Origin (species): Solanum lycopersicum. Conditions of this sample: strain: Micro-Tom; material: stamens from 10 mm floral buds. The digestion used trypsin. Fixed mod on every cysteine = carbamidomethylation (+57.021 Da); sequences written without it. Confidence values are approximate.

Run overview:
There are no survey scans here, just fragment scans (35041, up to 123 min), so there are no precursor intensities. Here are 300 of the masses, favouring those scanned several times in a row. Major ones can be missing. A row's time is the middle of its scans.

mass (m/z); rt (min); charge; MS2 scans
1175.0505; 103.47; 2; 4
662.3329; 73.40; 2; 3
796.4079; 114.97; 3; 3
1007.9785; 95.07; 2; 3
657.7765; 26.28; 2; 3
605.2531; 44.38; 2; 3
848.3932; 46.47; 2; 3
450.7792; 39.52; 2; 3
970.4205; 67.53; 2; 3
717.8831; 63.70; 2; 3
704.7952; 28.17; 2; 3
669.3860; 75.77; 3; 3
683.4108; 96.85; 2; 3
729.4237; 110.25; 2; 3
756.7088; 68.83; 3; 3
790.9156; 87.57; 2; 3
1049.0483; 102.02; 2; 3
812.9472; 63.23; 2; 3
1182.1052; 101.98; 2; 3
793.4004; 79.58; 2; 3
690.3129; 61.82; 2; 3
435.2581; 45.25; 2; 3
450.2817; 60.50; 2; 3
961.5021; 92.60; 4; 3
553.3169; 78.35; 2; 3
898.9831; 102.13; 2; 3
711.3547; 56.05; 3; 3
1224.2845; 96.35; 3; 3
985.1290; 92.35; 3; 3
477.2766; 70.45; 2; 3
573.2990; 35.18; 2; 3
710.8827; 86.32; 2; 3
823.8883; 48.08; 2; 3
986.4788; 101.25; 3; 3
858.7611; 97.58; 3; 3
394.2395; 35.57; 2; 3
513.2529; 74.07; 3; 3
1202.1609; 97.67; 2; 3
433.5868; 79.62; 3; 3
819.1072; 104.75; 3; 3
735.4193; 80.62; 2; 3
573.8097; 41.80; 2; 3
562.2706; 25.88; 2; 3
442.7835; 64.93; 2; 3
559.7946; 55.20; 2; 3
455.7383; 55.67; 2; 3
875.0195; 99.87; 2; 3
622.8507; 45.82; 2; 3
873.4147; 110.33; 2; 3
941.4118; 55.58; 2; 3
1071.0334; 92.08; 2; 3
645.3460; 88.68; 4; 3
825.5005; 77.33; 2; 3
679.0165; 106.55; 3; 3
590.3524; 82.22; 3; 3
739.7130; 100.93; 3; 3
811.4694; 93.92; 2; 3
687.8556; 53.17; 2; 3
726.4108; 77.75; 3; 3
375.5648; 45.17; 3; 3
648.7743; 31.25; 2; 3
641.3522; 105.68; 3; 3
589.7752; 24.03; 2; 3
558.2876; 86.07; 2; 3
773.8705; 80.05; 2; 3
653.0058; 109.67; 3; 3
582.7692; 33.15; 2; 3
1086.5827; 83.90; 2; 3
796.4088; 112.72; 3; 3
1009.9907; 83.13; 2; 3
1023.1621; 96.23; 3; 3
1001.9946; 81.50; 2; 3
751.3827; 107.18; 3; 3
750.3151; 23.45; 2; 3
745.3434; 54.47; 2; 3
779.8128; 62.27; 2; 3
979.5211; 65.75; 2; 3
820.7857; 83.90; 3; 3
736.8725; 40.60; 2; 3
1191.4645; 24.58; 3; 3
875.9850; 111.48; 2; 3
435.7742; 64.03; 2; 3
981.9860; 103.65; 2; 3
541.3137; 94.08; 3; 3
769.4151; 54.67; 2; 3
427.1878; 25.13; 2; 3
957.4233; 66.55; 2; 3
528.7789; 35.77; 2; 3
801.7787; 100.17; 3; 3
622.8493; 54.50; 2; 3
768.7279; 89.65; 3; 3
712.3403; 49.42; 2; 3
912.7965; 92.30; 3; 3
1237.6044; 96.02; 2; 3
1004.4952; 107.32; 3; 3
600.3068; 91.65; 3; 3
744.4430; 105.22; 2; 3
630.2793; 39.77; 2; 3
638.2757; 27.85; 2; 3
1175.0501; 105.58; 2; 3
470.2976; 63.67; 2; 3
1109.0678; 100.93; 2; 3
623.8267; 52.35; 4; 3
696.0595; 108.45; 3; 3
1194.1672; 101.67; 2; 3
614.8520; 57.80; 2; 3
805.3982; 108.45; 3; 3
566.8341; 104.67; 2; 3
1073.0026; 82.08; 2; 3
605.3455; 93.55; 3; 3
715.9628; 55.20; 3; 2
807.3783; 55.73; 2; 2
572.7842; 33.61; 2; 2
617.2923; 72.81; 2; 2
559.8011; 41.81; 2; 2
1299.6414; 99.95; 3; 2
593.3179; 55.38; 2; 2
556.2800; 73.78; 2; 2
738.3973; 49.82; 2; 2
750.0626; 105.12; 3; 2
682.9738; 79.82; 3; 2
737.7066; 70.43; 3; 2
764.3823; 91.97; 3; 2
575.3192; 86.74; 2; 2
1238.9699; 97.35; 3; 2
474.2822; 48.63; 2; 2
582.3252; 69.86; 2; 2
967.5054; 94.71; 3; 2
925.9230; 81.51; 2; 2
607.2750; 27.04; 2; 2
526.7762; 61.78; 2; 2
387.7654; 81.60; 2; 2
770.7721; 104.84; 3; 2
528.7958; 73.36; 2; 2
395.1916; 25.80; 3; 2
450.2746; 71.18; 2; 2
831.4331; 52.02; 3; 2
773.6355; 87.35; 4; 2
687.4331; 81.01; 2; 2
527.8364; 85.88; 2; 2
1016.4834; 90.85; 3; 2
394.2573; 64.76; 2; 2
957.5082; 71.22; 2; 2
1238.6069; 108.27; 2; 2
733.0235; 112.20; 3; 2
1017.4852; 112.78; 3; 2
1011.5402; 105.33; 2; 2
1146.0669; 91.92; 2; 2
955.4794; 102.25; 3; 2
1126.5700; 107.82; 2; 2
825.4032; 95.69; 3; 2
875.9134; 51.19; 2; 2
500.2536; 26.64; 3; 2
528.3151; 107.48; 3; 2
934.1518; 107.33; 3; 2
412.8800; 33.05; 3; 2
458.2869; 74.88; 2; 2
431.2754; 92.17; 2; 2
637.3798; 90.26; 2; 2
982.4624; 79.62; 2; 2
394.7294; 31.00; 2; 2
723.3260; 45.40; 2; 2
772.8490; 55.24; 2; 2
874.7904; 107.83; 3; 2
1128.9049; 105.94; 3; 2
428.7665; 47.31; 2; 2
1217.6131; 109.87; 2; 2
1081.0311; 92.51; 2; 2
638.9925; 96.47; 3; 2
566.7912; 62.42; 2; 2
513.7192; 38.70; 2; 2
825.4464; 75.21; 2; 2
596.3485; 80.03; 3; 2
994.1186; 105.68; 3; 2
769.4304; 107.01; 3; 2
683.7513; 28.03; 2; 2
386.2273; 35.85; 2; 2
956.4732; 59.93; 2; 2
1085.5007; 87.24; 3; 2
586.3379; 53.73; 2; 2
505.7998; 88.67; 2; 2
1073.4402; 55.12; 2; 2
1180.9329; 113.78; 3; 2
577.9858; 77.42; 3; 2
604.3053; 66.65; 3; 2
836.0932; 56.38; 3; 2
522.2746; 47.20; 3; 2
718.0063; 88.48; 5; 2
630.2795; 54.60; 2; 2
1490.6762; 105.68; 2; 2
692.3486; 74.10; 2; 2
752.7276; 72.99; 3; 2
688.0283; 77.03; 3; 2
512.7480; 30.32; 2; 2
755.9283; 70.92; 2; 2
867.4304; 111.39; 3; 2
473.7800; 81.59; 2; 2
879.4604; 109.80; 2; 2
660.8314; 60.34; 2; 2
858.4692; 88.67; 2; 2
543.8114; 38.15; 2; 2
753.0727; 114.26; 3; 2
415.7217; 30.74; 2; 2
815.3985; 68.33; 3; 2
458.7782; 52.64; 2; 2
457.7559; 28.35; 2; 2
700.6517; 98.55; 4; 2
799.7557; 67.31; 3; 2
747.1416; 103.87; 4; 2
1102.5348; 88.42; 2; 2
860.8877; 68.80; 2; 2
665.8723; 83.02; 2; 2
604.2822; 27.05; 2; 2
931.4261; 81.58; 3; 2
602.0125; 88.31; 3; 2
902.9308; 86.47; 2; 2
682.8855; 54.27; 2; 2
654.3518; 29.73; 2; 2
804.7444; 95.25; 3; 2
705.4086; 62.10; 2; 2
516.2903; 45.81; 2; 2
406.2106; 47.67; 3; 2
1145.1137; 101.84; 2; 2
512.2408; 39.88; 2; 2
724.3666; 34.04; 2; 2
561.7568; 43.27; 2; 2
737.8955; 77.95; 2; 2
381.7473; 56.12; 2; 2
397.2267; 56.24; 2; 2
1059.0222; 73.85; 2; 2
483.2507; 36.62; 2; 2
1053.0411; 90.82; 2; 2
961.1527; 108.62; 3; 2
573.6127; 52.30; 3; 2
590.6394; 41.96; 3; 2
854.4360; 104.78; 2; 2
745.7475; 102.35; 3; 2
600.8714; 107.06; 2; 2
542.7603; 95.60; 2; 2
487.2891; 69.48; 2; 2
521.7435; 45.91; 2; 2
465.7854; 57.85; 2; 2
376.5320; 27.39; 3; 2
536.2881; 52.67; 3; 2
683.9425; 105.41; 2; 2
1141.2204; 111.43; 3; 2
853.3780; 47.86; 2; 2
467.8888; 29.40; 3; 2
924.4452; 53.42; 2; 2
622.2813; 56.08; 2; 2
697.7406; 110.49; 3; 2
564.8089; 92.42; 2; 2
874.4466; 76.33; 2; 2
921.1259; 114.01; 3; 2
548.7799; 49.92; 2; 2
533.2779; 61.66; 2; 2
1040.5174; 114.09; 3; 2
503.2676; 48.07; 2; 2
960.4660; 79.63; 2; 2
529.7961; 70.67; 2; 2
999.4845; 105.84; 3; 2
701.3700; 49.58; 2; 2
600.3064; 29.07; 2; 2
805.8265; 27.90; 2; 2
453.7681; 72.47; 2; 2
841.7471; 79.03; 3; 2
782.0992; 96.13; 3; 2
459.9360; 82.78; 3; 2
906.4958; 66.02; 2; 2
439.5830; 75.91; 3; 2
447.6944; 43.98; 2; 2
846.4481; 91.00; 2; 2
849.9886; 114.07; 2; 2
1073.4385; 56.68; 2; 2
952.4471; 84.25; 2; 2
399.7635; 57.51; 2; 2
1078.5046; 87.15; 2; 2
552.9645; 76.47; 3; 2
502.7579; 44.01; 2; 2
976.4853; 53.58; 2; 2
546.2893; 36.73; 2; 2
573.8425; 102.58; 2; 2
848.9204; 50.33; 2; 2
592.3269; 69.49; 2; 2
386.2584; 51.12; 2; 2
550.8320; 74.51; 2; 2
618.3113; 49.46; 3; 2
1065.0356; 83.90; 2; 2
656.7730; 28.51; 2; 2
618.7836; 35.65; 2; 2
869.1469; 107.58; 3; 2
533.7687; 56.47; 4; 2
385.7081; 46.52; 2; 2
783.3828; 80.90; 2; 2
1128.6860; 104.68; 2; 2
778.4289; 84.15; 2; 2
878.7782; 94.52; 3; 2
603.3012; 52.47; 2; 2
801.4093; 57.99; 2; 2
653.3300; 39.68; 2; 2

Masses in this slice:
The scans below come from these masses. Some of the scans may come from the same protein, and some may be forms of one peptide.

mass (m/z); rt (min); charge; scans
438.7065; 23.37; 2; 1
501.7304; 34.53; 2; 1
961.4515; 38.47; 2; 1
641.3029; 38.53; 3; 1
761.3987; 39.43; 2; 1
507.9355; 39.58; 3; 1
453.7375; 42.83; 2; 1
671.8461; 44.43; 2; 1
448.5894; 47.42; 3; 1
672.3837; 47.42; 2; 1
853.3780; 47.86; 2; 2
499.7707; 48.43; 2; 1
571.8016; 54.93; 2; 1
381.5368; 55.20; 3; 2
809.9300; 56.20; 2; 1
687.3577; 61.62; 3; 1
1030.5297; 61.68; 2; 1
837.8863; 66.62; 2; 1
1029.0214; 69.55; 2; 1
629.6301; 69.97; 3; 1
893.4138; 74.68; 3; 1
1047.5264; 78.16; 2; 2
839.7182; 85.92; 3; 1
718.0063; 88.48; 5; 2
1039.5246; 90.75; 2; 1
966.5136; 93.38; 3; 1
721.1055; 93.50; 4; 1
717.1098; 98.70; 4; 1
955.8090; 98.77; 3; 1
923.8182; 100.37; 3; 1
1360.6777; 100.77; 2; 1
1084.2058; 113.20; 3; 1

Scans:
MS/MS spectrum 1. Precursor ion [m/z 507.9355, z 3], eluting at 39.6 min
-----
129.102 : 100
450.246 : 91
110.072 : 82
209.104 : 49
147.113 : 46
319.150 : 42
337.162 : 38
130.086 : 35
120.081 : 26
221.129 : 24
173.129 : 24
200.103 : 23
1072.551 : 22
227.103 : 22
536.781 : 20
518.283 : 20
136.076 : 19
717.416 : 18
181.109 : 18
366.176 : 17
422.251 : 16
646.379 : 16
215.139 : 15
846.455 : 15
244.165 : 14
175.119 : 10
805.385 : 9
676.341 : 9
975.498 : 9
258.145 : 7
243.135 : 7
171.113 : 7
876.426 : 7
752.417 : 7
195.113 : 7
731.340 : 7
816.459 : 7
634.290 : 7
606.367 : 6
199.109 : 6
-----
Peak annotations: 147.113 (y1), 518.283 (y4), 646.379 (y5), 717.416 (y6), 846.455 (y7), 975.498 (y8), 1072.551 (y9), 536.781 (y9++), 209.104 (b2), 337.162 (b3), 450.246 (b4), 676.341 (b6), 805.385 (b7), 876.426 (b8), 129.102 (y1-H2O), 130.086 (y1-NH3), 258.145 (y2-H2O), 319.150 (b3-H2O), 181.109 (a2), 422.251 (a4), 199.109 (int(PE-CO)), 200.103 (int(AQ)), 215.139 (int(EL-CO)), 227.103 (int(PE)), 243.135 (int(EL)), 110.072 (imm. H)
Shortlist:
1) HAQLPEEAKELEK 0.99
From: ATP-dependent Clp protease ATP-binding subunit ClpA homolog CD4B, chloroplastic (CD4B, P31542)

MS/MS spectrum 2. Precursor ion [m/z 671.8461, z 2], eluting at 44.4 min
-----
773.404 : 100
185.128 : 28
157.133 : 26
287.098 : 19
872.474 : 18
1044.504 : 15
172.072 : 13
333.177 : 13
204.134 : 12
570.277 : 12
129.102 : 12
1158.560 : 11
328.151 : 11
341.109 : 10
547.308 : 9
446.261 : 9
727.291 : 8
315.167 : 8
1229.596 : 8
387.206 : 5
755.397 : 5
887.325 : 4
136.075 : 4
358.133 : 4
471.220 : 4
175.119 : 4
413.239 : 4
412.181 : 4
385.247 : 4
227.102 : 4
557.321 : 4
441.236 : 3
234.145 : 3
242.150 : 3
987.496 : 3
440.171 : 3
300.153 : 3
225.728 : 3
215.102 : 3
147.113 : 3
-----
Peak annotations: 147.113 (y1), 204.134 (y2), 333.177 (y3), 446.261 (y4), 547.308 (y5), 773.404 (y7), 387.206 (y7++), 872.474 (y8), 987.496 (y9), 1158.560 (y11), 1229.596 (y12), 185.128 (b2), 471.220 (b5), 129.102 (y1-H2O), 315.167 (y3-H2O), 755.397 (y7-H2O), 157.133 (a2), 172.072 (int(NG)), 215.102 (int(DV)), 227.102 (int(PE)), 287.098 (int(NGD)), 300.153 (int(IEG)), 328.151 (int(PET)), 358.133 (int(ANGD)), 441.236 (int(PETI)), 570.277 (int(PETIE))
Shortlist:
1) IANGDVPETIEGK 0.99
From: ATP-dependent Clp protease ATP-binding subunit ClpA homolog CD4B, chloroplastic (CD4B, P31542) (or a close relative)

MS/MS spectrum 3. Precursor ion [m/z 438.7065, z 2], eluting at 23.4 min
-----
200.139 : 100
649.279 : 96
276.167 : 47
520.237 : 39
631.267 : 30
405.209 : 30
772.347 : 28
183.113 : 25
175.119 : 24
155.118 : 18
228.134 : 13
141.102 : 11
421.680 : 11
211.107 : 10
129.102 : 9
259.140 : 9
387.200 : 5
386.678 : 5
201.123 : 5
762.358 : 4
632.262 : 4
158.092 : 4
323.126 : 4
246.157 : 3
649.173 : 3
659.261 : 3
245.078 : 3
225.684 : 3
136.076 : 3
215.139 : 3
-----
Peak annotations: 175.119 (y1), 276.167 (y2), 405.209 (y3), 520.237 (y4), 649.279 (y5), 762.358 (y6), 228.134 (b2), 158.092 (y1-NH3), 259.140 (y2-NH3), 387.200 (y3-H2O), 631.267 (y5-H2O), 211.107 (b2-NH3), 200.139 (a2), 245.078 (int(ED))
Shortlist:
1) NLEDETR 0.99
From: V-type proton ATPase catalytic subunit A (Q84XW6)

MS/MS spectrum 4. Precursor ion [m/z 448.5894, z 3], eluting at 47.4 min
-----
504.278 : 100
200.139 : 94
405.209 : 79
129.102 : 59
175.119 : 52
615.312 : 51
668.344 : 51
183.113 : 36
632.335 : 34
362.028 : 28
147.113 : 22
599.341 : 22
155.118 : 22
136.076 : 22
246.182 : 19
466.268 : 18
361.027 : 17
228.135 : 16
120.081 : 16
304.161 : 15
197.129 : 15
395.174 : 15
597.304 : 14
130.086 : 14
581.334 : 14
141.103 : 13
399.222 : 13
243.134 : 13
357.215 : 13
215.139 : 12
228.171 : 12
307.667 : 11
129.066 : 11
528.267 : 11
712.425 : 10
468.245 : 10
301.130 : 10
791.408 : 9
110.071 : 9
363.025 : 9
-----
Peak annotations: 175.119 (y1), 304.161 (y2), 405.209 (y3), 504.278 (y4), 632.335 (y5), 228.171 (b2), 357.215 (b3), 599.341 (b5), 712.425 (b6), 615.312 (y5-NH3), 307.667 (y5-H2O++), 581.334 (b5-H2O), 200.139 (int(QV-CO)), 215.139 (int(EI-CO)), 228.135 (int(QV)), 243.134 (int(EI))
Shortlist:
1) VKEIELQVTER 0.98
From: ATP-dependent Clp protease ATP-binding subunit ClpA homolog CD4B, chloroplastic (CD4B, P31542)

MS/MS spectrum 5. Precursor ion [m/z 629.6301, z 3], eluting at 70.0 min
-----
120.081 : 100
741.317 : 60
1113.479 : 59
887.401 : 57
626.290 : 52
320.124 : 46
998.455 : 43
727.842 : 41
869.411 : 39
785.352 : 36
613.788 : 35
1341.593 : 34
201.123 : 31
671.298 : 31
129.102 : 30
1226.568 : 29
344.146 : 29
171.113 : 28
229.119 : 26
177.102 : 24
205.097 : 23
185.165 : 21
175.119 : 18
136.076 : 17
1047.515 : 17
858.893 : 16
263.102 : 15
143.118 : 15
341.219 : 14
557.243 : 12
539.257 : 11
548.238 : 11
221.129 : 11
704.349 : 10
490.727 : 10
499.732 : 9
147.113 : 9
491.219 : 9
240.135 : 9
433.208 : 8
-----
Peak annotations: 175.119 (y1), 539.257 (y4), 626.290 (y5), 741.317 (y6), 869.411 (y7), 998.455 (y8), 499.732 (y8++), 1113.479 (y9), 557.243 (y9++), 1226.568 (y10), 613.788 (y10++), 1341.593 (y11), 671.298 (y11++), 727.842 (y12++), 785.352 (y13++), 858.893 (y14++), 887.401 (y15++), 171.113 (b2), 433.208 (b4), 490.727 (y8-H2O++), 491.219 (y8-NH3++), 548.238 (y9-H2O++), 143.118 (a2), 177.102 (int(GF-CO)), 201.123 (int(DL-CO)), 205.097 (int(GF)), 229.119 (int(DL)), 263.102 (int(FD)), 320.124 (int(GFD)), 344.146 (int(DLD)), 120.081 (imm. F), 136.076 (imm. Y)
Shortlist:
1) IGFDLDLDEKDSSYNR 0.99
From: ATP-dependent Clp protease ATP-binding subunit ClpA homolog CD4B, chloroplastic (CD4B, P31542)

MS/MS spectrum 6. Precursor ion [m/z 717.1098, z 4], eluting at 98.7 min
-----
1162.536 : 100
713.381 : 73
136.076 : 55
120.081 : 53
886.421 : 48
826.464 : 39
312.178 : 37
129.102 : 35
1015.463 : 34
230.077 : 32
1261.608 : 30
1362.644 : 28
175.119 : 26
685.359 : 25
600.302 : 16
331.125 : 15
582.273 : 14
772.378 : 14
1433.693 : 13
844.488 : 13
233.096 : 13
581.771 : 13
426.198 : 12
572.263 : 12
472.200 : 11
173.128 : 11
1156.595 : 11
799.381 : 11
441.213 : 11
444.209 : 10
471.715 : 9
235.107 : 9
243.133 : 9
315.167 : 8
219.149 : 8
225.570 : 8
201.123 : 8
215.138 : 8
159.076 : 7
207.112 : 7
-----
Peak annotations: 175.119 (y1), 312.178 (y2), 441.213 (y3), 572.263 (y4), 772.378 (y6), 886.421 (y7), 1015.463 (y8), 1162.536 (y9), 581.771 (y9++), 1261.608 (y10), 1362.644 (y11), 1433.693 (y12), 600.302 (b6), 713.381 (b7), 826.464 (b8), 1156.595 (b12), 159.076 (int(TG)), 173.128 (int(TV-CO)), 201.123 (int(TV)), 207.112 (int(YA-CO)), 215.138 (int(LT)), 230.077 (int(GGD)), 235.107 (int(YA)), 315.167 (int(NSL)), 331.125 (int(ENS)), 444.209 (int(ENSL)), 120.081 (imm. F), 136.076 (imm. Y), 582.273 (y9++ M+1)
Shortlist:
1) KIGEGDLLTGGDLYATVFENSLMEHR 0.99
From: V-type proton ATPase catalytic subunit A (Q84XW6)

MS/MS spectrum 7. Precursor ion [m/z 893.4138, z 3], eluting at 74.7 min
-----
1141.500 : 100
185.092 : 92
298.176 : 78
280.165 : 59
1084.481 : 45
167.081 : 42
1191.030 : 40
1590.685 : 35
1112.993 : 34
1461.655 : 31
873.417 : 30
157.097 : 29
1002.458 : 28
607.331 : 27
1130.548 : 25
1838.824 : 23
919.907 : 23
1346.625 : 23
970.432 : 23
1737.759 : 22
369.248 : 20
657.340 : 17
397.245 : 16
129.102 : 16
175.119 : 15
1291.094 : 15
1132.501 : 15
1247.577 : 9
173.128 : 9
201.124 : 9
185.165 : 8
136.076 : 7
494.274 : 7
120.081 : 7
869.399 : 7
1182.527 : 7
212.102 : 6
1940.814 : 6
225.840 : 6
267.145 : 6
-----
Peak annotations: 175.119 (y1), 494.274 (y4), 657.340 (y5), 873.417 (y7), 1002.458 (y8), 1130.548 (y9), 1346.625 (y11), 1461.655 (y12), 1590.685 (y13), 1737.759 (y14), 1838.824 (y15), 919.907 (y15++), 970.432 (y16++), 1084.481 (y18++), 1112.993 (y19++), 1141.500 (y20++), 1191.030 (y21++), 1247.577 (y22++), 1291.094 (y23++), 185.092 (b2), 298.176 (b3), 397.245 (b4), 1132.501 (y20-H2O++), 1182.527 (y21-NH3++), 167.081 (b2-H2O), 280.165 (b3-H2O), 157.097 (a2), 369.248 (a4), 173.128 (int(SI-CO)), 201.124 (int(SI)), 212.102 (int(GGP)), 120.081 (imm. F), 136.076 (imm. Y)
Shortlist:
1) PSIVGGPMTTFEDSEKESEYGYVR 0.99
From: a variant or close relative of V-type proton ATPase catalytic subunit A (Q84XW6)

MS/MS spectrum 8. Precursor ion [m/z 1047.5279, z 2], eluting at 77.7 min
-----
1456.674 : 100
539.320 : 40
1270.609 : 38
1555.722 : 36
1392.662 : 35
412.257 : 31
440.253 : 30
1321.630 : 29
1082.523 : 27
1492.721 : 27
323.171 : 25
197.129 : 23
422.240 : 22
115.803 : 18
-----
Peak annotations: 1082.523 (y10), 1270.609 (y12), 1456.674 (y14), 1555.722 (y15), 440.253 (b5), 539.320 (b6), 1321.630 (y13-CH4SO), 1392.662 (y14-CH4SO), 323.171 (b4-H2O), 422.240 (b5-H2O), 412.257 (a5), 197.129 (int(PV))
Shortlist:
1) VSGPVVVADGMGGAAM(ox)YELVR 0.85
2) VSGPVVVADGM(ox)GGAAMYELVR 0.05
Positional isomers that this scan does not fully resolve.
From: V-type proton ATPase catalytic subunit A (Q84XW6)

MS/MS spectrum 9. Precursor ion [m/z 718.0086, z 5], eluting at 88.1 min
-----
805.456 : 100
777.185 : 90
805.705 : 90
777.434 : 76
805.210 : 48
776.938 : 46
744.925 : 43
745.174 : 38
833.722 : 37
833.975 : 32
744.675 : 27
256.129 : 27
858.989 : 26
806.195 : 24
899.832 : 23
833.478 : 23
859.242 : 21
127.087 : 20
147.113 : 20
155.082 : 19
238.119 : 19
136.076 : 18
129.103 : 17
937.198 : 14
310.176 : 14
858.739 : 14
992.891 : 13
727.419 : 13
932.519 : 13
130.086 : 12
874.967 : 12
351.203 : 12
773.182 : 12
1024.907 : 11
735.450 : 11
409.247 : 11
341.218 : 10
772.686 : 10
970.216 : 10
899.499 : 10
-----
Peak annotations: no ion series assigned
Shortlist: none found

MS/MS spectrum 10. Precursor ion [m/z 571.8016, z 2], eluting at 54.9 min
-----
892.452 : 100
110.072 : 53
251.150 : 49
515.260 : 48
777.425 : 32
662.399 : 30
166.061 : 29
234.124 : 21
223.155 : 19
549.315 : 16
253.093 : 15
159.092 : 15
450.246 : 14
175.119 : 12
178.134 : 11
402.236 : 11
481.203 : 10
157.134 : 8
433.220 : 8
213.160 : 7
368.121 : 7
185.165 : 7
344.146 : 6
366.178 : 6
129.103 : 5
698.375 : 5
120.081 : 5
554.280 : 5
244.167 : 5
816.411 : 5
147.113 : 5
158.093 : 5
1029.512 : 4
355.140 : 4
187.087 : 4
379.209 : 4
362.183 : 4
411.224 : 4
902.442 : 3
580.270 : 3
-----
Peak annotations: 175.119 (y1), 379.209 (y3), 450.246 (y4), 549.315 (y5), 662.399 (y6), 777.425 (y7), 892.452 (y8), 1029.512 (y9), 515.260 (y9++), 251.150 (b2), 366.178 (b3), 481.203 (b4), 158.093 (y1-NH3), 362.183 (y3-NH3), 433.220 (y4-NH3), 223.155 (a2), 185.165 (int(LV-CO)), 213.160 (int(LV)), 253.093 (int(HD)), 344.146 (int(DDL)), 368.121 (int(HDD)), 110.072 (imm. H), 120.081 (imm. F)
Shortlist:
1) LHDDLVAGFR 0.99
From: V-type proton ATPase catalytic subunit A (Q84XW6)

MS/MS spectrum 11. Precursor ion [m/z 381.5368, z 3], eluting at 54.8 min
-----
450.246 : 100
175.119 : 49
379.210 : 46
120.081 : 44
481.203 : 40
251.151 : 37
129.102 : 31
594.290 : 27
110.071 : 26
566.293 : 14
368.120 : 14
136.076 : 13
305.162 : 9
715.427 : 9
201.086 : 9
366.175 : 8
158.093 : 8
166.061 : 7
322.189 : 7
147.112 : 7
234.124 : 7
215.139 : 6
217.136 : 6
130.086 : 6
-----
The same neutral mass as scan 10, in a different charge state and at about the same time. Shared peaks include scan 10's b2, b3, b4, y1, y3 and y4.
Peak annotations: 175.119 (y1), 322.189 (y2), 379.210 (y3), 450.246 (y4), 251.151 (b2), 366.175 (b3), 481.203 (b4), 594.290 (b5), 158.093 (y1-NH3), 305.162 (y2-NH3), 566.293 (a5), 368.120 (int(HDD)), 110.071 (imm. H), 120.081 (imm. F)
Shortlist:
1) LHDDLVAGFR 0.99
From: V-type proton ATPase catalytic subunit A (Q84XW6)

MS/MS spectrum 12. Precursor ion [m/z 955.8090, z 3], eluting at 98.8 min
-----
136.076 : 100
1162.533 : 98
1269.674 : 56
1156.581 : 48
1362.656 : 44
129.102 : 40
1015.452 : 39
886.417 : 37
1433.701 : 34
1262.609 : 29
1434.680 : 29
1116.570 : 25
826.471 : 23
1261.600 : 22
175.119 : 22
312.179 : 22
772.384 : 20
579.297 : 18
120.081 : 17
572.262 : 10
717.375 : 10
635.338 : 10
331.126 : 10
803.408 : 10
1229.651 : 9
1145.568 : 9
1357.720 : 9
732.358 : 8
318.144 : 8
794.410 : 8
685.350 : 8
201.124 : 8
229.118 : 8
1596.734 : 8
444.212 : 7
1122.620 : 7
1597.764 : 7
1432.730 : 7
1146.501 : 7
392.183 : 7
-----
The same neutral mass as scan 6, at another charge and at about the same time. The peaks in common include that scan's y4, y6, y7, y8, y9, y10, y11 and y12.
Peak annotations: 175.119 (y1), 312.179 (y2), 572.262 (y4), 685.350 (y5), 772.384 (y6), 886.417 (y7), 1015.452 (y8), 1162.533 (y9), 1261.600 (y10), 1362.656 (y11), 1433.701 (y12), 1596.734 (y13), 826.471 (b8), 1156.581 (b12), 1269.674 (b13), 635.338 (b13++), 1432.730 (b14), 794.410 (b16-NH3++), 201.124 (int(TV)), 229.118 (int(DL)), 331.126 (int(ENS)), 392.183 (int(DLY)), 444.212 (int(ENSL)), 120.081 (imm. F), 136.076 (imm. Y), 1262.609 (y10 M+1)
Shortlist:
1) KIGEGDLLTGGDLYATVFENSLMEHR 0.99
From: V-type proton ATPase catalytic subunit A (Q84XW6)

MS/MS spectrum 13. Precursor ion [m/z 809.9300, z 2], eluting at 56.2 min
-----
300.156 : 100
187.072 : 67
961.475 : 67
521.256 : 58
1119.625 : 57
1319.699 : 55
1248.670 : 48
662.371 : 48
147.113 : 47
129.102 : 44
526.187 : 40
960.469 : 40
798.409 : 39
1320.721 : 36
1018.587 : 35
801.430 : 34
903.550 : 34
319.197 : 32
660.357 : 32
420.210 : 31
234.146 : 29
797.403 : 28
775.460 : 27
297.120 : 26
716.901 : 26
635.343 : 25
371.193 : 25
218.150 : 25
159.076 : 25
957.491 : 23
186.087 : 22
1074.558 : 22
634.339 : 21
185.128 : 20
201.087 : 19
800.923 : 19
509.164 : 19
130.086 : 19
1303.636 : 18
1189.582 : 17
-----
Peak annotations: 147.113 (y1), 218.150 (y2), 319.197 (y3), 662.371 (y6), 775.460 (y7), 903.550 (y8), 1018.587 (y9), 1119.625 (y10), 1248.670 (y11), 1319.699 (y12), 660.357 (y12++), 716.901 (y13++), 187.072 (b2), 300.156 (b3), 371.193 (b4), 957.491 (b9), 129.102 (y1-H2O), 130.086 (y1-NH3), 521.256 (b10-NH3++), 159.076 (a2), 800.923 (prec-H2O++), 185.128 (int(AL)), 201.087 (int(AE)), 801.430 (prec-H2O++ M+1)
Shortlist:
1) DALAETDKITLETAK 0.99
From: V-type proton ATPase catalytic subunit A (Q84XW6)
Further peaks fit a co-eluting peptide: EGQNDIYYITGESK/2 at m/z 808.87, with 234.146 (y2), 420.210 (y4), 634.339 (y6), 797.403 (y7), 960.469 (y8)

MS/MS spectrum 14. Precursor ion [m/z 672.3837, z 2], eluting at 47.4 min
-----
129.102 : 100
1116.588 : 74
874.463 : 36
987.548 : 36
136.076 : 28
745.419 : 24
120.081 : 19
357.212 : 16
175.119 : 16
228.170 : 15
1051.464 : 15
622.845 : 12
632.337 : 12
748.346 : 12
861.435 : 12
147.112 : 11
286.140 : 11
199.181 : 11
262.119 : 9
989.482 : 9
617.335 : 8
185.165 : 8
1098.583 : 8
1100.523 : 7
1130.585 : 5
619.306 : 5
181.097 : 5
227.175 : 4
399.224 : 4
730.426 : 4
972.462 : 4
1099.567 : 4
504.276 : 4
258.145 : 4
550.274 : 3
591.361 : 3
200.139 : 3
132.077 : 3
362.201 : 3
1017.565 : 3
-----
The same neutral mass as scan 4, in a different charge state and at about the same time. Recurring here: scan 4's b2, b3, y1, y4 and y5.
Peak annotations: 175.119 (y1), 504.276 (y4), 632.337 (y5), 745.419 (y6), 874.463 (y7), 987.548 (y8), 1116.588 (y9), 622.845 (y10++), 228.170 (b2), 357.212 (b3), 1098.583 (y9-H2O), 1099.567 (y9-NH3), 258.145 (int(KE))
Shortlist:
1) VKEIELQVTER 0.90
From: ATP-dependent Clp protease ATP-binding subunit ClpA homolog CD4B, chloroplastic (CD4B, P31542)

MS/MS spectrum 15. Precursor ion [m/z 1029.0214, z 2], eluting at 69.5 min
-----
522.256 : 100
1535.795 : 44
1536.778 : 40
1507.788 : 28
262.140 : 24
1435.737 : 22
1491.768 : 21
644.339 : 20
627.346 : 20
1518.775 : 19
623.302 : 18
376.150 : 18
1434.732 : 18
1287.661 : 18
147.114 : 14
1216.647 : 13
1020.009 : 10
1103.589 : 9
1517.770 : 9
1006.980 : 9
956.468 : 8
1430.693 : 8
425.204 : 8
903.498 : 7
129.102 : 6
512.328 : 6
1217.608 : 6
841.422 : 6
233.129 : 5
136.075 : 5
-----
Peak annotations: 147.114 (y1), 262.140 (y2), 425.204 (y3), 522.256 (y4), 623.302 (y5), 841.422 (y7), 1430.693 (y12), 512.328 (b4), 627.346 (b5), 903.498 (b7), 1216.647 (b10), 1287.661 (b11), 644.339 (b11++), 1434.732 (b12), 1535.795 (b13), 129.102 (y1-H2O), 1517.770 (b13-H2O), 1518.775 (b13-NH3), 1507.788 (a13), 1020.009 (prec-H2O++), 376.150 (int(PYD)), 136.075 (imm. Y), 1435.737 (b12 M+1)
Shortlist:
1) LLREDYLAQNAFTPYDK 0.99
From: V-type proton ATPase catalytic subunit A (Q84XW6)

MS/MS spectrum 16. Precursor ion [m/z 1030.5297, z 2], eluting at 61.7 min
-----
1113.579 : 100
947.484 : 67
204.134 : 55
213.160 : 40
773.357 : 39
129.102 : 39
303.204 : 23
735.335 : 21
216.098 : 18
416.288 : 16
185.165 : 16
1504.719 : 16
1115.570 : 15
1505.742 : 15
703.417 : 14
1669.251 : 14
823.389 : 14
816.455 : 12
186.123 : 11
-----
Peak annotations: 204.134 (y2), 303.204 (y3), 416.288 (y4), 816.455 (y8), 1113.579 (y11), 1504.719 (y14), 213.160 (b2), 703.417 (b6), 947.484 (b8), 1115.570 (b10), 773.357 (b14++), 129.102 (y1-H2O), 186.123 (y2-H2O), 185.165 (a2), 216.098 (int(SQ))
Shortlist:
1) LVSQKFEDPAEGEDVLVGK 0.99
From: V-type proton ATPase catalytic subunit A (Q84XW6)

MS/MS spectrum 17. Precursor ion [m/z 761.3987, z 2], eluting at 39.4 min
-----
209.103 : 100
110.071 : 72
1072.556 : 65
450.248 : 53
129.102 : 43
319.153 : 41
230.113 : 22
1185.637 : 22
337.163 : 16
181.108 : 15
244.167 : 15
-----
The same neutral mass as scan 1, in a different charge state and at about the same time. The peaks in common include that scan's b2, b3, b4 and y9.
Peak annotations: 1072.556 (y9), 1185.637 (y10), 209.103 (b2), 337.163 (b3), 450.248 (b4), 129.102 (y1-H2O), 319.153 (b3-H2O), 181.108 (a2), 110.071 (imm. H)
Shortlist:
1) HAQLPEEAKELEK 0.90
From: ATP-dependent Clp protease ATP-binding subunit ClpA homolog CD4B, chloroplastic (CD4B, P31542)

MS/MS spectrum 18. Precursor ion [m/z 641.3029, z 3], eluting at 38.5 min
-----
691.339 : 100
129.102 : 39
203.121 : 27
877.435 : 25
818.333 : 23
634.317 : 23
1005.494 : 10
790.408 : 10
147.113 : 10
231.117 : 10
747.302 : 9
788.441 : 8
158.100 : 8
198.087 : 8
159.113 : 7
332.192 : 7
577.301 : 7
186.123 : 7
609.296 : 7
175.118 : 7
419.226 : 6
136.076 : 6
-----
Peak annotations: 147.113 (y1), 332.192 (y3), 419.226 (y4), 577.301 (y6), 634.317 (y7), 691.339 (y8), 790.408 (y9), 877.435 (y10), 1005.494 (y12), 231.117 (b2), 747.302 (b7), 818.333 (b8), 129.102 (y1-H2O), 203.121 (a2)
Shortlist:
1) MVGESNEAVGASVGGGTSGQK 0.99
From: ATP-dependent Clp protease ATP-binding subunit ClpA homolog CD4B, chloroplastic (CD4B, P31542)

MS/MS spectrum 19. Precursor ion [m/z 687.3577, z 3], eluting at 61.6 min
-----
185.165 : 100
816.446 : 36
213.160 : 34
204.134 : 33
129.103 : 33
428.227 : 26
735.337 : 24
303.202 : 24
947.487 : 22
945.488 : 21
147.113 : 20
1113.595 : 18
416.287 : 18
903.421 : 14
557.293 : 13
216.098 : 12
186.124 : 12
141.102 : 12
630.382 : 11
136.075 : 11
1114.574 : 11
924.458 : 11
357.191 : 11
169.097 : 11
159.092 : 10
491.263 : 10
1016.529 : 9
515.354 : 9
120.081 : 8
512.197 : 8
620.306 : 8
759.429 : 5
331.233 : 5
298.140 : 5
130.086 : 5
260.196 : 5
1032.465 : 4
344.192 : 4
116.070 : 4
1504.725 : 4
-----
The same neutral mass as scan 16, at another charge and at about the same time. The peaks in common include that scan's b2, b8, y2, y3, y4, y8 and y14.
Peak annotations: 147.113 (y1), 204.134 (y2), 303.202 (y3), 416.287 (y4), 515.354 (y5), 630.382 (y6), 759.429 (y7), 816.446 (y8), 945.488 (y9), 1016.529 (y10), 557.293 (y11++), 1504.725 (y14), 924.458 (y17++), 213.160 (b2), 947.487 (b8), 129.103 (y1-H2O), 130.086 (y1-NH3), 186.124 (y2-H2O), 185.165 (a2), 141.102 (int(PA-CO)), 169.097 (int(PA)), 216.098 (int(SQ)), 298.140 (int(PAE)), 344.192 (int(SQK)), 491.263 (int(SQKF)), 120.081 (imm. F)
Shortlist:
1) LVSQKFEDPAEGEDVLVGK 0.99
From: V-type proton ATPase catalytic subunit A (Q84XW6)

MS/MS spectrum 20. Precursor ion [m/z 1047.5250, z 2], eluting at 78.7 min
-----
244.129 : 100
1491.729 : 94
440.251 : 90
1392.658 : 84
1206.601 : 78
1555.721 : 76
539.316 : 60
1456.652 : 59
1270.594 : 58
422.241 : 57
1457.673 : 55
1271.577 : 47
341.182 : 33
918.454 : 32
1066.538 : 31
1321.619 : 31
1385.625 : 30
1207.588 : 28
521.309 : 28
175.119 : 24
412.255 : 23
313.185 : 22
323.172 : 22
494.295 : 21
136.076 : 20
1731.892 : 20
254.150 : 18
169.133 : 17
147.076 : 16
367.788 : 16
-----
Same precursor as scan 8. A modification may sit on another residue here, which would move the fragments between the two sites. Shared peaks include scan 8's b5, b6, y12, y14 and y15.
Peak annotations: 175.119 (y1), 1066.538 (y10), 1270.594 (y12), 1385.625 (y13), 1456.652 (y14), 1555.721 (y15), 244.129 (b3), 341.182 (b4), 440.251 (b5), 539.316 (b6), 1206.601 (y12-CH4SO), 1321.619 (y13-CH4SO), 1392.658 (y14-CH4SO), 1491.729 (y15-CH4SO), 323.172 (b4-H2O), 422.241 (b5-H2O), 521.309 (b6-H2O), 313.185 (a4), 412.255 (a5), 254.150 (int(GPV)), 136.076 (imm. Y)
Shortlist:
1) VSGPVVVADGM(ox)GGAAMYELVR 0.85
2) anything else 0.15
From: V-type proton ATPase catalytic subunit A (Q84XW6)

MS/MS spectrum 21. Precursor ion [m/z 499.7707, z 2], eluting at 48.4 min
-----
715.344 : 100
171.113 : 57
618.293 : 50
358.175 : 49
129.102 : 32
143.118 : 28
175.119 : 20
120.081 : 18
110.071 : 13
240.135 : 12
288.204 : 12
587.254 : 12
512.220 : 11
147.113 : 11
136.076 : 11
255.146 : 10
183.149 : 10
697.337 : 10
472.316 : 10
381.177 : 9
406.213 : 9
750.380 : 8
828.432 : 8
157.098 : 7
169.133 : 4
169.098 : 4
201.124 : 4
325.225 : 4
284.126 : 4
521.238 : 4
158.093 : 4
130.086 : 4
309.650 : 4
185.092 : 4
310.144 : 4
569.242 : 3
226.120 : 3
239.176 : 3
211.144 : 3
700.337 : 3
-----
Peak annotations: 147.113 (y1), 406.213 (y4), 521.238 (y5), 618.293 (y6), 309.650 (y6++), 715.344 (y7), 358.175 (y7++), 828.432 (y8), 171.113 (b2), 129.102 (y1-H2O), 130.086 (y1-NH3), 697.337 (y7-H2O), 143.118 (a2), 183.149 (int(LP-CO)), 211.144 (int(LP)), 284.126 (int(PDA)), 381.177 (int(PPDA)), 512.220 (int(PPDAM)), 569.242 (int(PPDAMG))
Shortlist:
1) VALPPDAMGK 0.99
From: V-type proton ATPase catalytic subunit A (Q84XW6)

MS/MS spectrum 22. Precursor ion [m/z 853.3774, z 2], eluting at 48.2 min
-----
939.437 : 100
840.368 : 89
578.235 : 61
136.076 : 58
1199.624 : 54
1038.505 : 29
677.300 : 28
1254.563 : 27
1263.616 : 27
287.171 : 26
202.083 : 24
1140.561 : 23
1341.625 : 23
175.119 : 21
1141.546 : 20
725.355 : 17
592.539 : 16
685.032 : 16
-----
Peak annotations: 175.119 (y1), 578.235 (y5), 677.300 (y6), 840.368 (y7), 939.437 (y8), 1038.505 (y9), 202.083 (int(SN)), 136.076 (imm. Y)
Shortlist:
1) YSNSDTVVYVGCGER 0.99
From: V-type proton ATPase catalytic subunit A (Q84XW6)

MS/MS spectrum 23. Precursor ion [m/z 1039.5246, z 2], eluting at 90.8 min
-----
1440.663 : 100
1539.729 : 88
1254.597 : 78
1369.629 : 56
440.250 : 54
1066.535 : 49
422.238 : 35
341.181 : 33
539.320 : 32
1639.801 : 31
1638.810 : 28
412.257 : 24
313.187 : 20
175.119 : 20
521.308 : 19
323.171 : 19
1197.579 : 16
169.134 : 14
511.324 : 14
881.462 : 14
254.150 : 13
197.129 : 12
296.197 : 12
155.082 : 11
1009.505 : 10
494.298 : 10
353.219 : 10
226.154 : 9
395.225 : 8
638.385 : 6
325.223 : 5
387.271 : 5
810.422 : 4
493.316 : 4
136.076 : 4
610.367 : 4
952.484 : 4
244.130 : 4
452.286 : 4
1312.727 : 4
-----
Against scan 20, the neutral mass is about 16.00 Da lighter. Recurring here: that scan's b3, b4, b5, b6, y1 and y10. Shifted by that mass: scan 20's y12 to 1254.597, y13 to 1369.629, y14 to 1440.663, y15 to 1539.729.
Peak annotations: 175.119 (y1), 387.271 (y3), 810.422 (y6), 952.484 (y8), 1009.505 (y9), 1066.535 (y10), 1254.597 (y12), 1369.629 (y13), 1440.663 (y14), 1539.729 (y15), 1638.810 (y16), 244.130 (b3), 341.181 (b4), 440.250 (b5), 539.320 (b6), 638.385 (b7), 881.462 (b10), 1197.579 (b14), 323.171 (b4-H2O), 422.238 (b5-H2O), 521.308 (b6-H2O), 313.187 (a4), 412.257 (a5), 511.324 (a6), 155.082 (int(GP)), 169.134 (int(PV-CO)), 197.129 (int(PV)), 254.150 (int(GPV)), 296.197 (int(PVV)), 353.219 (int(GPVV)), 136.076 (imm. Y), 1639.801 (y16 M+1)
Shortlist:
1) VSGPVVVADGMGGAAMYELVR 0.99
From: V-type proton ATPase catalytic subunit A (Q84XW6)

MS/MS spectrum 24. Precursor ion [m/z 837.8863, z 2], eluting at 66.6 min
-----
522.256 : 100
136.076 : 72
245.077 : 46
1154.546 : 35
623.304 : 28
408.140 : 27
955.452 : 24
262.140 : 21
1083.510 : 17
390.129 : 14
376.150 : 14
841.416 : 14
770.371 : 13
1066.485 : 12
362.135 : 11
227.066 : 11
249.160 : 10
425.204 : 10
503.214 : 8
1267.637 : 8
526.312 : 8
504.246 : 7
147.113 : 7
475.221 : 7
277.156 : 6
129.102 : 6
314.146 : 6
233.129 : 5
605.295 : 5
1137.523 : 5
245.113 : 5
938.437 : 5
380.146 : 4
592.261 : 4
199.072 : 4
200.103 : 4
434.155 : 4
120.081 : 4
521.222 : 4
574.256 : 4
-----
Compared with scan 15, the neutral mass is about 382.27 Da lighter. Recurring here: scan 15's y1, y2, y3, y4, y5 and y7. Moved by the same mass: scan 15's b5 to 245.077 (b2 here), b7 to 521.222 (b4 here).
Peak annotations: 147.113 (y1), 262.140 (y2), 425.204 (y3), 522.256 (y4), 623.304 (y5), 770.371 (y6), 841.416 (y7), 955.452 (y8), 1083.510 (y9), 1154.546 (y10), 1267.637 (y11), 245.077 (b2), 408.140 (b3), 521.222 (b4), 592.261 (b5), 129.102 (y1-H2O), 245.113 (y2-NH3), 504.246 (y4-H2O), 605.295 (y5-H2O), 1066.485 (y9-NH3), 1137.523 (y10-NH3), 227.066 (b2-H2O), 390.129 (b3-H2O), 503.214 (b4-H2O), 574.256 (b5-H2O), 380.146 (a3), 200.103 (int(AQ)), 249.160 (int(YL-CO)), 277.156 (int(YL)), 314.146 (int(AQN)), 376.150 (int(PYD)), 120.081 (imm. F), 136.076 (imm. Y)
Shortlist:
1) EDYLAQNAFTPYDK 0.99
From: V-type proton ATPase catalytic subunit A (Q84XW6)

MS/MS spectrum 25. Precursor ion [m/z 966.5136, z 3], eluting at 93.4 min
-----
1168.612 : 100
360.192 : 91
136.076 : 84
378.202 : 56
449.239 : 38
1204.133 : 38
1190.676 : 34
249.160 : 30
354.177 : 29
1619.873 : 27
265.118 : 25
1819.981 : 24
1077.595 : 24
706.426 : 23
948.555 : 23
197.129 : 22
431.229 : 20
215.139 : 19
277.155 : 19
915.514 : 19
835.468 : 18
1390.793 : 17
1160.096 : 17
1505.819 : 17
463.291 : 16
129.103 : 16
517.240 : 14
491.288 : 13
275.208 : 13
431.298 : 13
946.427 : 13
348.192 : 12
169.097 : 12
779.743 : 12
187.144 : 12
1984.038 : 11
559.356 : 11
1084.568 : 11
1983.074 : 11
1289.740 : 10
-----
Peak annotations: 275.208 (y2), 431.298 (y4), 559.356 (y5), 706.426 (y6), 835.468 (y7), 948.555 (y8), 1077.595 (y9), 1190.676 (y10), 1289.740 (y11), 1390.793 (y12), 1505.819 (y13), 1619.873 (y14), 1819.981 (y16), 1084.568 (y19++), 1168.612 (y21++), 1204.133 (y22++), 215.139 (b2), 378.202 (b3), 491.288 (b4), 129.103 (y1-H2O), 1160.096 (y21-NH3++), 197.129 (b2-H2O), 360.192 (b3-H2O), 187.144 (a2), 463.291 (a4), 169.097 (int(AP)), 249.160 (int(YI-CO)), 265.118 (int(TY)), 277.155 (int(YI)), 348.192 (int(YIA)), 354.177 (int(PAGQ)), 449.239 (int(TYIA)), 517.240 (int(PAGQY)), 136.076 (imm. Y)
Shortlist:
1) ITYIAPAGQYSLNDTVLELEFQGVKK 0.99
From: V-type proton ATPase catalytic subunit A (Q84XW6)

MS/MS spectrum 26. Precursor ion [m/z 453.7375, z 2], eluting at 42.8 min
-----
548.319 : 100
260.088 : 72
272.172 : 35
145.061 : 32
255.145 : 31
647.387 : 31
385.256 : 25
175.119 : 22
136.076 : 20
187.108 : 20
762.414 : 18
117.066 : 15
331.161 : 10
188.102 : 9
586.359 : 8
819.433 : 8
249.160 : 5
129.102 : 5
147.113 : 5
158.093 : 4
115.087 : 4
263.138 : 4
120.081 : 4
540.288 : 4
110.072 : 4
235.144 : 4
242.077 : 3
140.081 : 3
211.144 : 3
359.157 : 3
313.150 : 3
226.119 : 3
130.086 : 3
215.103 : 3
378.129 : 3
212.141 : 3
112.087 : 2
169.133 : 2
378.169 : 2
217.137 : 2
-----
Peak annotations: 175.119 (y1), 272.172 (y2), 385.256 (y3), 548.319 (y4), 647.387 (y5), 762.414 (y6), 819.433 (y7), 145.061 (b2), 260.088 (b3), 359.157 (b4), 158.093 (y1-NH3), 255.145 (y2-NH3), 242.077 (b3-H2O), 117.066 (a2), 331.161 (a4), 187.108 (int(DV-CO)), 211.144 (int(IP)), 215.103 (int(DV)), 235.144 (int(VY-CO)), 263.138 (int(VY)), 112.087 (imm. R-NH3), 136.076 (imm. Y)
Shortlist:
1) SGDVYIPR 0.99
From: V-type proton ATPase catalytic subunit A (Q84XW6)

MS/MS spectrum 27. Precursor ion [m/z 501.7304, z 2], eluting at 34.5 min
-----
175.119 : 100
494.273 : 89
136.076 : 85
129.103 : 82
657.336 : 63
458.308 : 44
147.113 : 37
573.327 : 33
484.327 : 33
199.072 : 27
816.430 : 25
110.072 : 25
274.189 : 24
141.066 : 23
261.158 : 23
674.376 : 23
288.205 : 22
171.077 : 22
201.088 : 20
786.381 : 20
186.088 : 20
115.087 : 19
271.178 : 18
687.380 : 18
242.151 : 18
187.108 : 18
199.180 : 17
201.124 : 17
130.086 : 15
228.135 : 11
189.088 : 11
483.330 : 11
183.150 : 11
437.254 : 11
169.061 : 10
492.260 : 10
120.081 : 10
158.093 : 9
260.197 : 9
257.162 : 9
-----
Relative to scan 7, the neutral mass is about 1675.77 Da lighter. Recurring here: scan 7's y1, y4 and y5.
Peak annotations: 175.119 (y1), 274.189 (y2), 437.254 (y3), 494.273 (y4), 657.336 (y5), 786.381 (y6), 158.093 (y1-NH3), 257.162 (y2-NH3), 199.072 (b2-H2O), 189.088 (a2), 136.076 (imm. Y)
Shortlist:
1) ESEYGYVR 0.99
From: a variant or close relative of V-type proton ATPase catalytic subunit A (Q84XW6)

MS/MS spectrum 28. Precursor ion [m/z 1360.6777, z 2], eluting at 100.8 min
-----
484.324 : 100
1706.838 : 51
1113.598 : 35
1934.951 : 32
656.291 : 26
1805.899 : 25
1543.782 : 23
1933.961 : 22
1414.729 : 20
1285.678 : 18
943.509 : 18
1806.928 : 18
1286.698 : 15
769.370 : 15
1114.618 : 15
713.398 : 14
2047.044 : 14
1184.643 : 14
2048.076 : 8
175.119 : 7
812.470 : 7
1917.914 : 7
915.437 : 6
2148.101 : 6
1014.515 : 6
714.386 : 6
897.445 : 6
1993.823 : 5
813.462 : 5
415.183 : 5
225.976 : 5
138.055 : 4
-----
Peak annotations: 175.119 (y1), 484.324 (y4), 713.398 (y6), 812.470 (y7), 943.509 (y8), 1113.598 (y10), 1184.643 (y11), 1285.678 (y12), 1414.729 (y13), 1543.782 (y14), 1706.838 (y15), 1805.899 (y16), 1933.961 (y17), 2047.044 (y18), 2148.101 (y19), 415.183 (b4), 915.437 (b9), 1014.515 (b10), 656.291 (b7-H2O), 769.370 (b8-H2O), 897.445 (b9-H2O), 1934.951 (y17 M+1)
Shortlist:
1) LEGDSATIQVYEETAGLMVNDPVLR 0.99
From: V-type proton ATPase catalytic subunit A (Q84XW6)

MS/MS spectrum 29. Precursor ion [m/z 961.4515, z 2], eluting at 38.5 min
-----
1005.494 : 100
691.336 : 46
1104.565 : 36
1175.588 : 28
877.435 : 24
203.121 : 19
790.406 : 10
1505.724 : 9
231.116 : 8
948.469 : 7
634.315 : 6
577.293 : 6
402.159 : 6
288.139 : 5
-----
The same neutral mass as scan 18, in a different charge state and at about the same time. Recurring here: that scan's b2, y6, y7, y8, y9, y10 and y12.
Peak annotations: 577.293 (y6), 634.315 (y7), 691.336 (y8), 790.406 (y9), 877.435 (y10), 948.469 (y11), 1005.494 (y12), 1104.565 (y13), 1175.588 (y14), 1505.724 (y17), 231.116 (b2), 288.139 (b3), 203.121 (a2), 402.159 (int(SNEA))
Shortlist:
1) MVGESNEAVGASVGGGTSGQK 0.99
From: ATP-dependent Clp protease ATP-binding subunit ClpA homolog CD4B, chloroplastic (CD4B, P31542)

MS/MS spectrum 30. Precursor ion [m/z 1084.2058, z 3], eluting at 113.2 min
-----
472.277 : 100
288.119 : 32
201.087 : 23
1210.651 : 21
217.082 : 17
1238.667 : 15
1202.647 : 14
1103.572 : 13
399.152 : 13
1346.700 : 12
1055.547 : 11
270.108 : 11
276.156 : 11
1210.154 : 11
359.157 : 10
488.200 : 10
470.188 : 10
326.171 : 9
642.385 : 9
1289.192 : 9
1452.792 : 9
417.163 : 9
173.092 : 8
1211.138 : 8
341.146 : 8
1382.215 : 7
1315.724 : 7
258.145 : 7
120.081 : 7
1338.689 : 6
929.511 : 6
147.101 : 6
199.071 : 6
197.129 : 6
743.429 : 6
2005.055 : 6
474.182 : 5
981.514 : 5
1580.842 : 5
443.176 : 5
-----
Peak annotations: 276.156 (y2), 472.277 (y4), 642.385 (y6), 743.429 (y7), 929.511 (y8), 1103.572 (y10), 1202.647 (y11), 1315.724 (y12), 1452.792 (y13), 1580.842 (y14), 1055.547 (y19++), 1210.154 (y22++), 1238.667 (y23++), 1289.192 (y24++), 1346.700 (y25++), 1382.215 (y26++), 201.087 (b2), 288.119 (b3), 417.163 (b4), 488.200 (b5), 258.145 (y2-H2O), 270.108 (b3-H2O), 399.152 (b4-H2O), 470.188 (b5-H2O), 173.092 (a2), 197.129 (int(PV)), 199.071 (int(ES-H2O)), 217.082 (int(ES)), 326.171 (int(PVE)), 359.157 (int(SEAA)), 1210.651 (y22++ M+1)
Shortlist:
1) AESEAADTGPLVTEADIQHIVSSWTGIPVEK 0.99
From: ATP-dependent Clp protease ATP-binding subunit ClpA homolog CD4B, chloroplastic (CD4B, P31542)

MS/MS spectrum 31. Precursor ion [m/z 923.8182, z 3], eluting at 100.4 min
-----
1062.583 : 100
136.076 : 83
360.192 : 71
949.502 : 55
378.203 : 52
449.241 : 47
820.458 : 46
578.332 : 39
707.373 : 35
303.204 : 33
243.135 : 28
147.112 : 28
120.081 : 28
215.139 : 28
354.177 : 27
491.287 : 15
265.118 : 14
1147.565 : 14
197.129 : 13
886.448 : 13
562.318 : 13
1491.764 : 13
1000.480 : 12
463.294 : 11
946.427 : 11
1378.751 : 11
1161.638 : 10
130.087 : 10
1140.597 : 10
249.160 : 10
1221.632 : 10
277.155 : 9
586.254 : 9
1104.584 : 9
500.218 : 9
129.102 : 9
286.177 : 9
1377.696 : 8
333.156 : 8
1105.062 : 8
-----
Relative to scan 25, this peptide measures about 128.09 Da lighter. The peaks in common include scan 25's b2, b3 and b4. Shifted by that mass: that scan's y4 to 303.204 (y3 here), y6 to 578.332 (y5 here), y7 to 707.373 (y6 here), y8 to 820.458 (y7 here), y9 to 949.502 (y8 here).
Peak annotations: 147.112 (y1), 303.204 (y3), 578.332 (y5), 707.373 (y6), 820.458 (y7), 949.502 (y8), 1062.583 (y9), 1161.638 (y10), 1491.764 (y13), 215.139 (b2), 378.203 (b3), 491.287 (b4), 562.318 (b5), 129.102 (y1-H2O), 130.087 (y1-NH3), 286.177 (y3-NH3), 197.129 (b2-H2O), 360.192 (b3-H2O), 1147.565 (b11-H2O), 463.294 (a4), 243.135 (int(LE)), 249.160 (int(YI-CO)), 265.118 (int(TY)), 277.155 (int(YI)), 333.156 (int(FQG)), 354.177 (int(PAGQ)), 449.241 (int(TYIA)), 120.081 (imm. F), 136.076 (imm. Y)
Shortlist:
1) ITYIAPAGQYSLNDTVLELEFQGVK 0.99
From: V-type proton ATPase catalytic subunit A (Q84XW6)

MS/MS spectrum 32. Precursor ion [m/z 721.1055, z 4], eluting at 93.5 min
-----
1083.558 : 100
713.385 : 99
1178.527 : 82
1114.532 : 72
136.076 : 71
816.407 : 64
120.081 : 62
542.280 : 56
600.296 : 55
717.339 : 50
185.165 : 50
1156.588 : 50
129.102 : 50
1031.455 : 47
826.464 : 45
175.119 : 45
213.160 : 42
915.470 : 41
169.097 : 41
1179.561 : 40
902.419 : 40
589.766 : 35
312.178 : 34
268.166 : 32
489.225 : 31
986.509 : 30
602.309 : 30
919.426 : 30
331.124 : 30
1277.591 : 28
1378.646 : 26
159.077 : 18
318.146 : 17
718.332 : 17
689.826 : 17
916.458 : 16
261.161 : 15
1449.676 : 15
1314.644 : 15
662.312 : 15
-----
Against scan 6, this peptide measures about 15.98 Da heavier. Recurring here: that scan's b6, b7, b8, b12, y1 and y2. Shifted by that mass, divided by the ion's charge: scan 6's y7 to 902.419, y8 to 1031.455, y9 to 1178.527, y9++ to 589.766, y10 to 1277.591.
Peak annotations: 175.119 (y1), 312.178 (y2), 902.419 (y7), 1031.455 (y8), 1178.527 (y9), 589.766 (y9++), 1277.591 (y10), 1378.646 (y11), 689.826 (y11++), 1449.676 (y12), 600.296 (b6), 713.385 (b7), 826.464 (b8), 1156.588 (b12), 1114.532 (y9-CH4SO), 1314.644 (y11-CH4SO), 159.077 (int(TG)), 331.124 (int(ENS)), 120.081 (imm. F), 136.076 (imm. Y)
Shortlist:
1) KIGEGDLLTGGDLYATVFENSLM(ox)EHR 0.90
From: V-type proton ATPase catalytic subunit A (Q84XW6)

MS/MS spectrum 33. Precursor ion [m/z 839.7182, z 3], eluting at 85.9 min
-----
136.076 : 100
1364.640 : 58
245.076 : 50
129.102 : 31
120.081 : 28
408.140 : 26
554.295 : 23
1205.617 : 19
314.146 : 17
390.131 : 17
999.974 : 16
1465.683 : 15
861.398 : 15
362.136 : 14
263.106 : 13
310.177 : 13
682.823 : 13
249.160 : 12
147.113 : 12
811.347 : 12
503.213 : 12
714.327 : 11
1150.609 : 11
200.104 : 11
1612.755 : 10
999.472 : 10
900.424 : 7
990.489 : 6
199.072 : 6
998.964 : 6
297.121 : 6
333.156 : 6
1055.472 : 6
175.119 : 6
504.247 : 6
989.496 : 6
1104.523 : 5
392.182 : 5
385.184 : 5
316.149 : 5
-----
Compared with scan 24, this peptide measures about 842.37 Da heavier. Recurring here: scan 24's b2, b3 and y1. Moved by the same mass: that scan's y2 to 1104.523 (y8 here), y4 to 1364.640 (y10 here), y5 to 1465.683 (y11 here), y6 to 1612.755 (y12 here).
Peak annotations: 147.113 (y1), 310.177 (y2), 554.295 (y4), 714.327 (y5), 861.398 (y6), 989.496 (y7), 1104.523 (y8), 1364.640 (y10), 682.823 (y10++), 1465.683 (y11), 1612.755 (y12), 998.964 (y16++), 245.076 (b2), 408.140 (b3), 129.102 (y1-H2O), 390.131 (b3-H2O), 503.213 (b4-H2O), 200.104 (int(AQ)), 314.146 (int(AQN)), 333.156 (int(NAF)), 385.184 (int(AQNA)), 392.182 (int(DYL)), 504.247 (int(PYDK)), 811.347 (int(PYDKFC)), 120.081 (imm. F), 136.076 (imm. Y), 999.472 (y16++ M+1), 999.974 (y16++ M+2)
Shortlist:
1) EDYLAQNAFTPYDKFCPFYK 0.99
From: V-type proton ATPase catalytic subunit A (Q84XW6)

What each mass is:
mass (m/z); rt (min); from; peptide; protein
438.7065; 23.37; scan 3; NLEDETR; V-type proton ATPase catalytic subunit A (Q84XW6)
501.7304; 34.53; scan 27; ESEYGYVR; a variant or close relative of V-type proton ATPase catalytic subunit A (Q84XW6)
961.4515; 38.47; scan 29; MVGESNEAVGASVGGGTSGQK; CD4B
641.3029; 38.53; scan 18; MVGESNEAVGASVGGGTSGQK; CD4B
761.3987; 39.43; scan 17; HAQLPEEAKELEK; CD4B
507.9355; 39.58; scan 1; HAQLPEEAKELEK; CD4B
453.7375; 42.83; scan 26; SGDVYIPR; V-type proton ATPase catalytic subunit A (Q84XW6)
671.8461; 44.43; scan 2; IANGDVPETIEGK; CD4B (or a close relative)
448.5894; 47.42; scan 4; VKEIELQVTER; CD4B
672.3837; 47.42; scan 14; VKEIELQVTER; CD4B
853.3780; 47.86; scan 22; YSNSDTVVYVGCGER; V-type proton ATPase catalytic subunit A (Q84XW6)
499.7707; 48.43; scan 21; VALPPDAMGK; V-type proton ATPase catalytic subunit A (Q84XW6)
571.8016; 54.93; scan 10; LHDDLVAGFR; V-type proton ATPase catalytic subunit A (Q84XW6)
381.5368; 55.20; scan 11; LHDDLVAGFR; V-type proton ATPase catalytic subunit A (Q84XW6)
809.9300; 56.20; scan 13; DALAETDKITLETAK; V-type proton ATPase catalytic subunit A (Q84XW6)
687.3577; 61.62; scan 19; LVSQKFEDPAEGEDVLVGK; V-type proton ATPase catalytic subunit A (Q84XW6)
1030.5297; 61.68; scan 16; LVSQKFEDPAEGEDVLVGK; V-type proton ATPase catalytic subunit A (Q84XW6)
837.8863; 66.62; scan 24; EDYLAQNAFTPYDK; V-type proton ATPase catalytic subunit A (Q84XW6)
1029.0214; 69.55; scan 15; LLREDYLAQNAFTPYDK; V-type proton ATPase catalytic subunit A (Q84XW6)
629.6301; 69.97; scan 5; IGFDLDLDEKDSSYNR; CD4B
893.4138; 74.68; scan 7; PSIVGGPMTTFEDSEKESEYGYVR; a variant or close relative of V-type proton ATPase catalytic subunit A (Q84XW6)
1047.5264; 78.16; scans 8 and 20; VSGPVVVADGM(ox)GGAAMYELVR; V-type proton ATPase catalytic subunit A (Q84XW6)
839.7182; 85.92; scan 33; EDYLAQNAFTPYDKFCPFYK; V-type proton ATPase catalytic subunit A (Q84XW6)
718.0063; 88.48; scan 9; unknown; -
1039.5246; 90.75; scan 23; VSGPVVVADGMGGAAMYELVR; V-type proton ATPase catalytic subunit A (Q84XW6)
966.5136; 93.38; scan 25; ITYIAPAGQYSLNDTVLELEFQGVKK; V-type proton ATPase catalytic subunit A (Q84XW6)
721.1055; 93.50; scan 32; KIGEGDLLTGGDLYATVFENSLM(ox)EHR; V-type proton ATPase catalytic subunit A (Q84XW6)
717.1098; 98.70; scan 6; KIGEGDLLTGGDLYATVFENSLMEHR; V-type proton ATPase catalytic subunit A (Q84XW6)
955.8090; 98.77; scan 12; KIGEGDLLTGGDLYATVFENSLMEHR; V-type proton ATPase catalytic subunit A (Q84XW6)
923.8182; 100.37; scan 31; ITYIAPAGQYSLNDTVLELEFQGVK; V-type proton ATPase catalytic subunit A (Q84XW6)
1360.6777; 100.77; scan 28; LEGDSATIQVYEETAGLMVNDPVLR; V-type proton ATPase catalytic subunit A (Q84XW6)
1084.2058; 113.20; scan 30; AESEAADTGPLVTEADIQHIVSSWTGIPVEK; CD4B

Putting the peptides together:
- Scans 1, 2, 4, 5, 14, 17, 18, 29 and 30: 6 peptides of ATP-dependent Clp protease ATP-binding subunit ClpA homolog CD4B, chloroplastic (CD4B, P31542). These scans cover residues 231-251, 317-329, 498-510, 558-588, 770-785 and 837-847 of its 923 residues. 1 of the peptides could also come from a close relative.
- Scans 3, 6, 7, 8, 10, 11, 12, 13, 15, 16, 19, 20, 21, 22, 23, 24, 25, 26, 27, 28, 31, 32 and 33: 17 peptides of V-type proton ATPase catalytic subunit A (Q84XW6) or of its close relatives.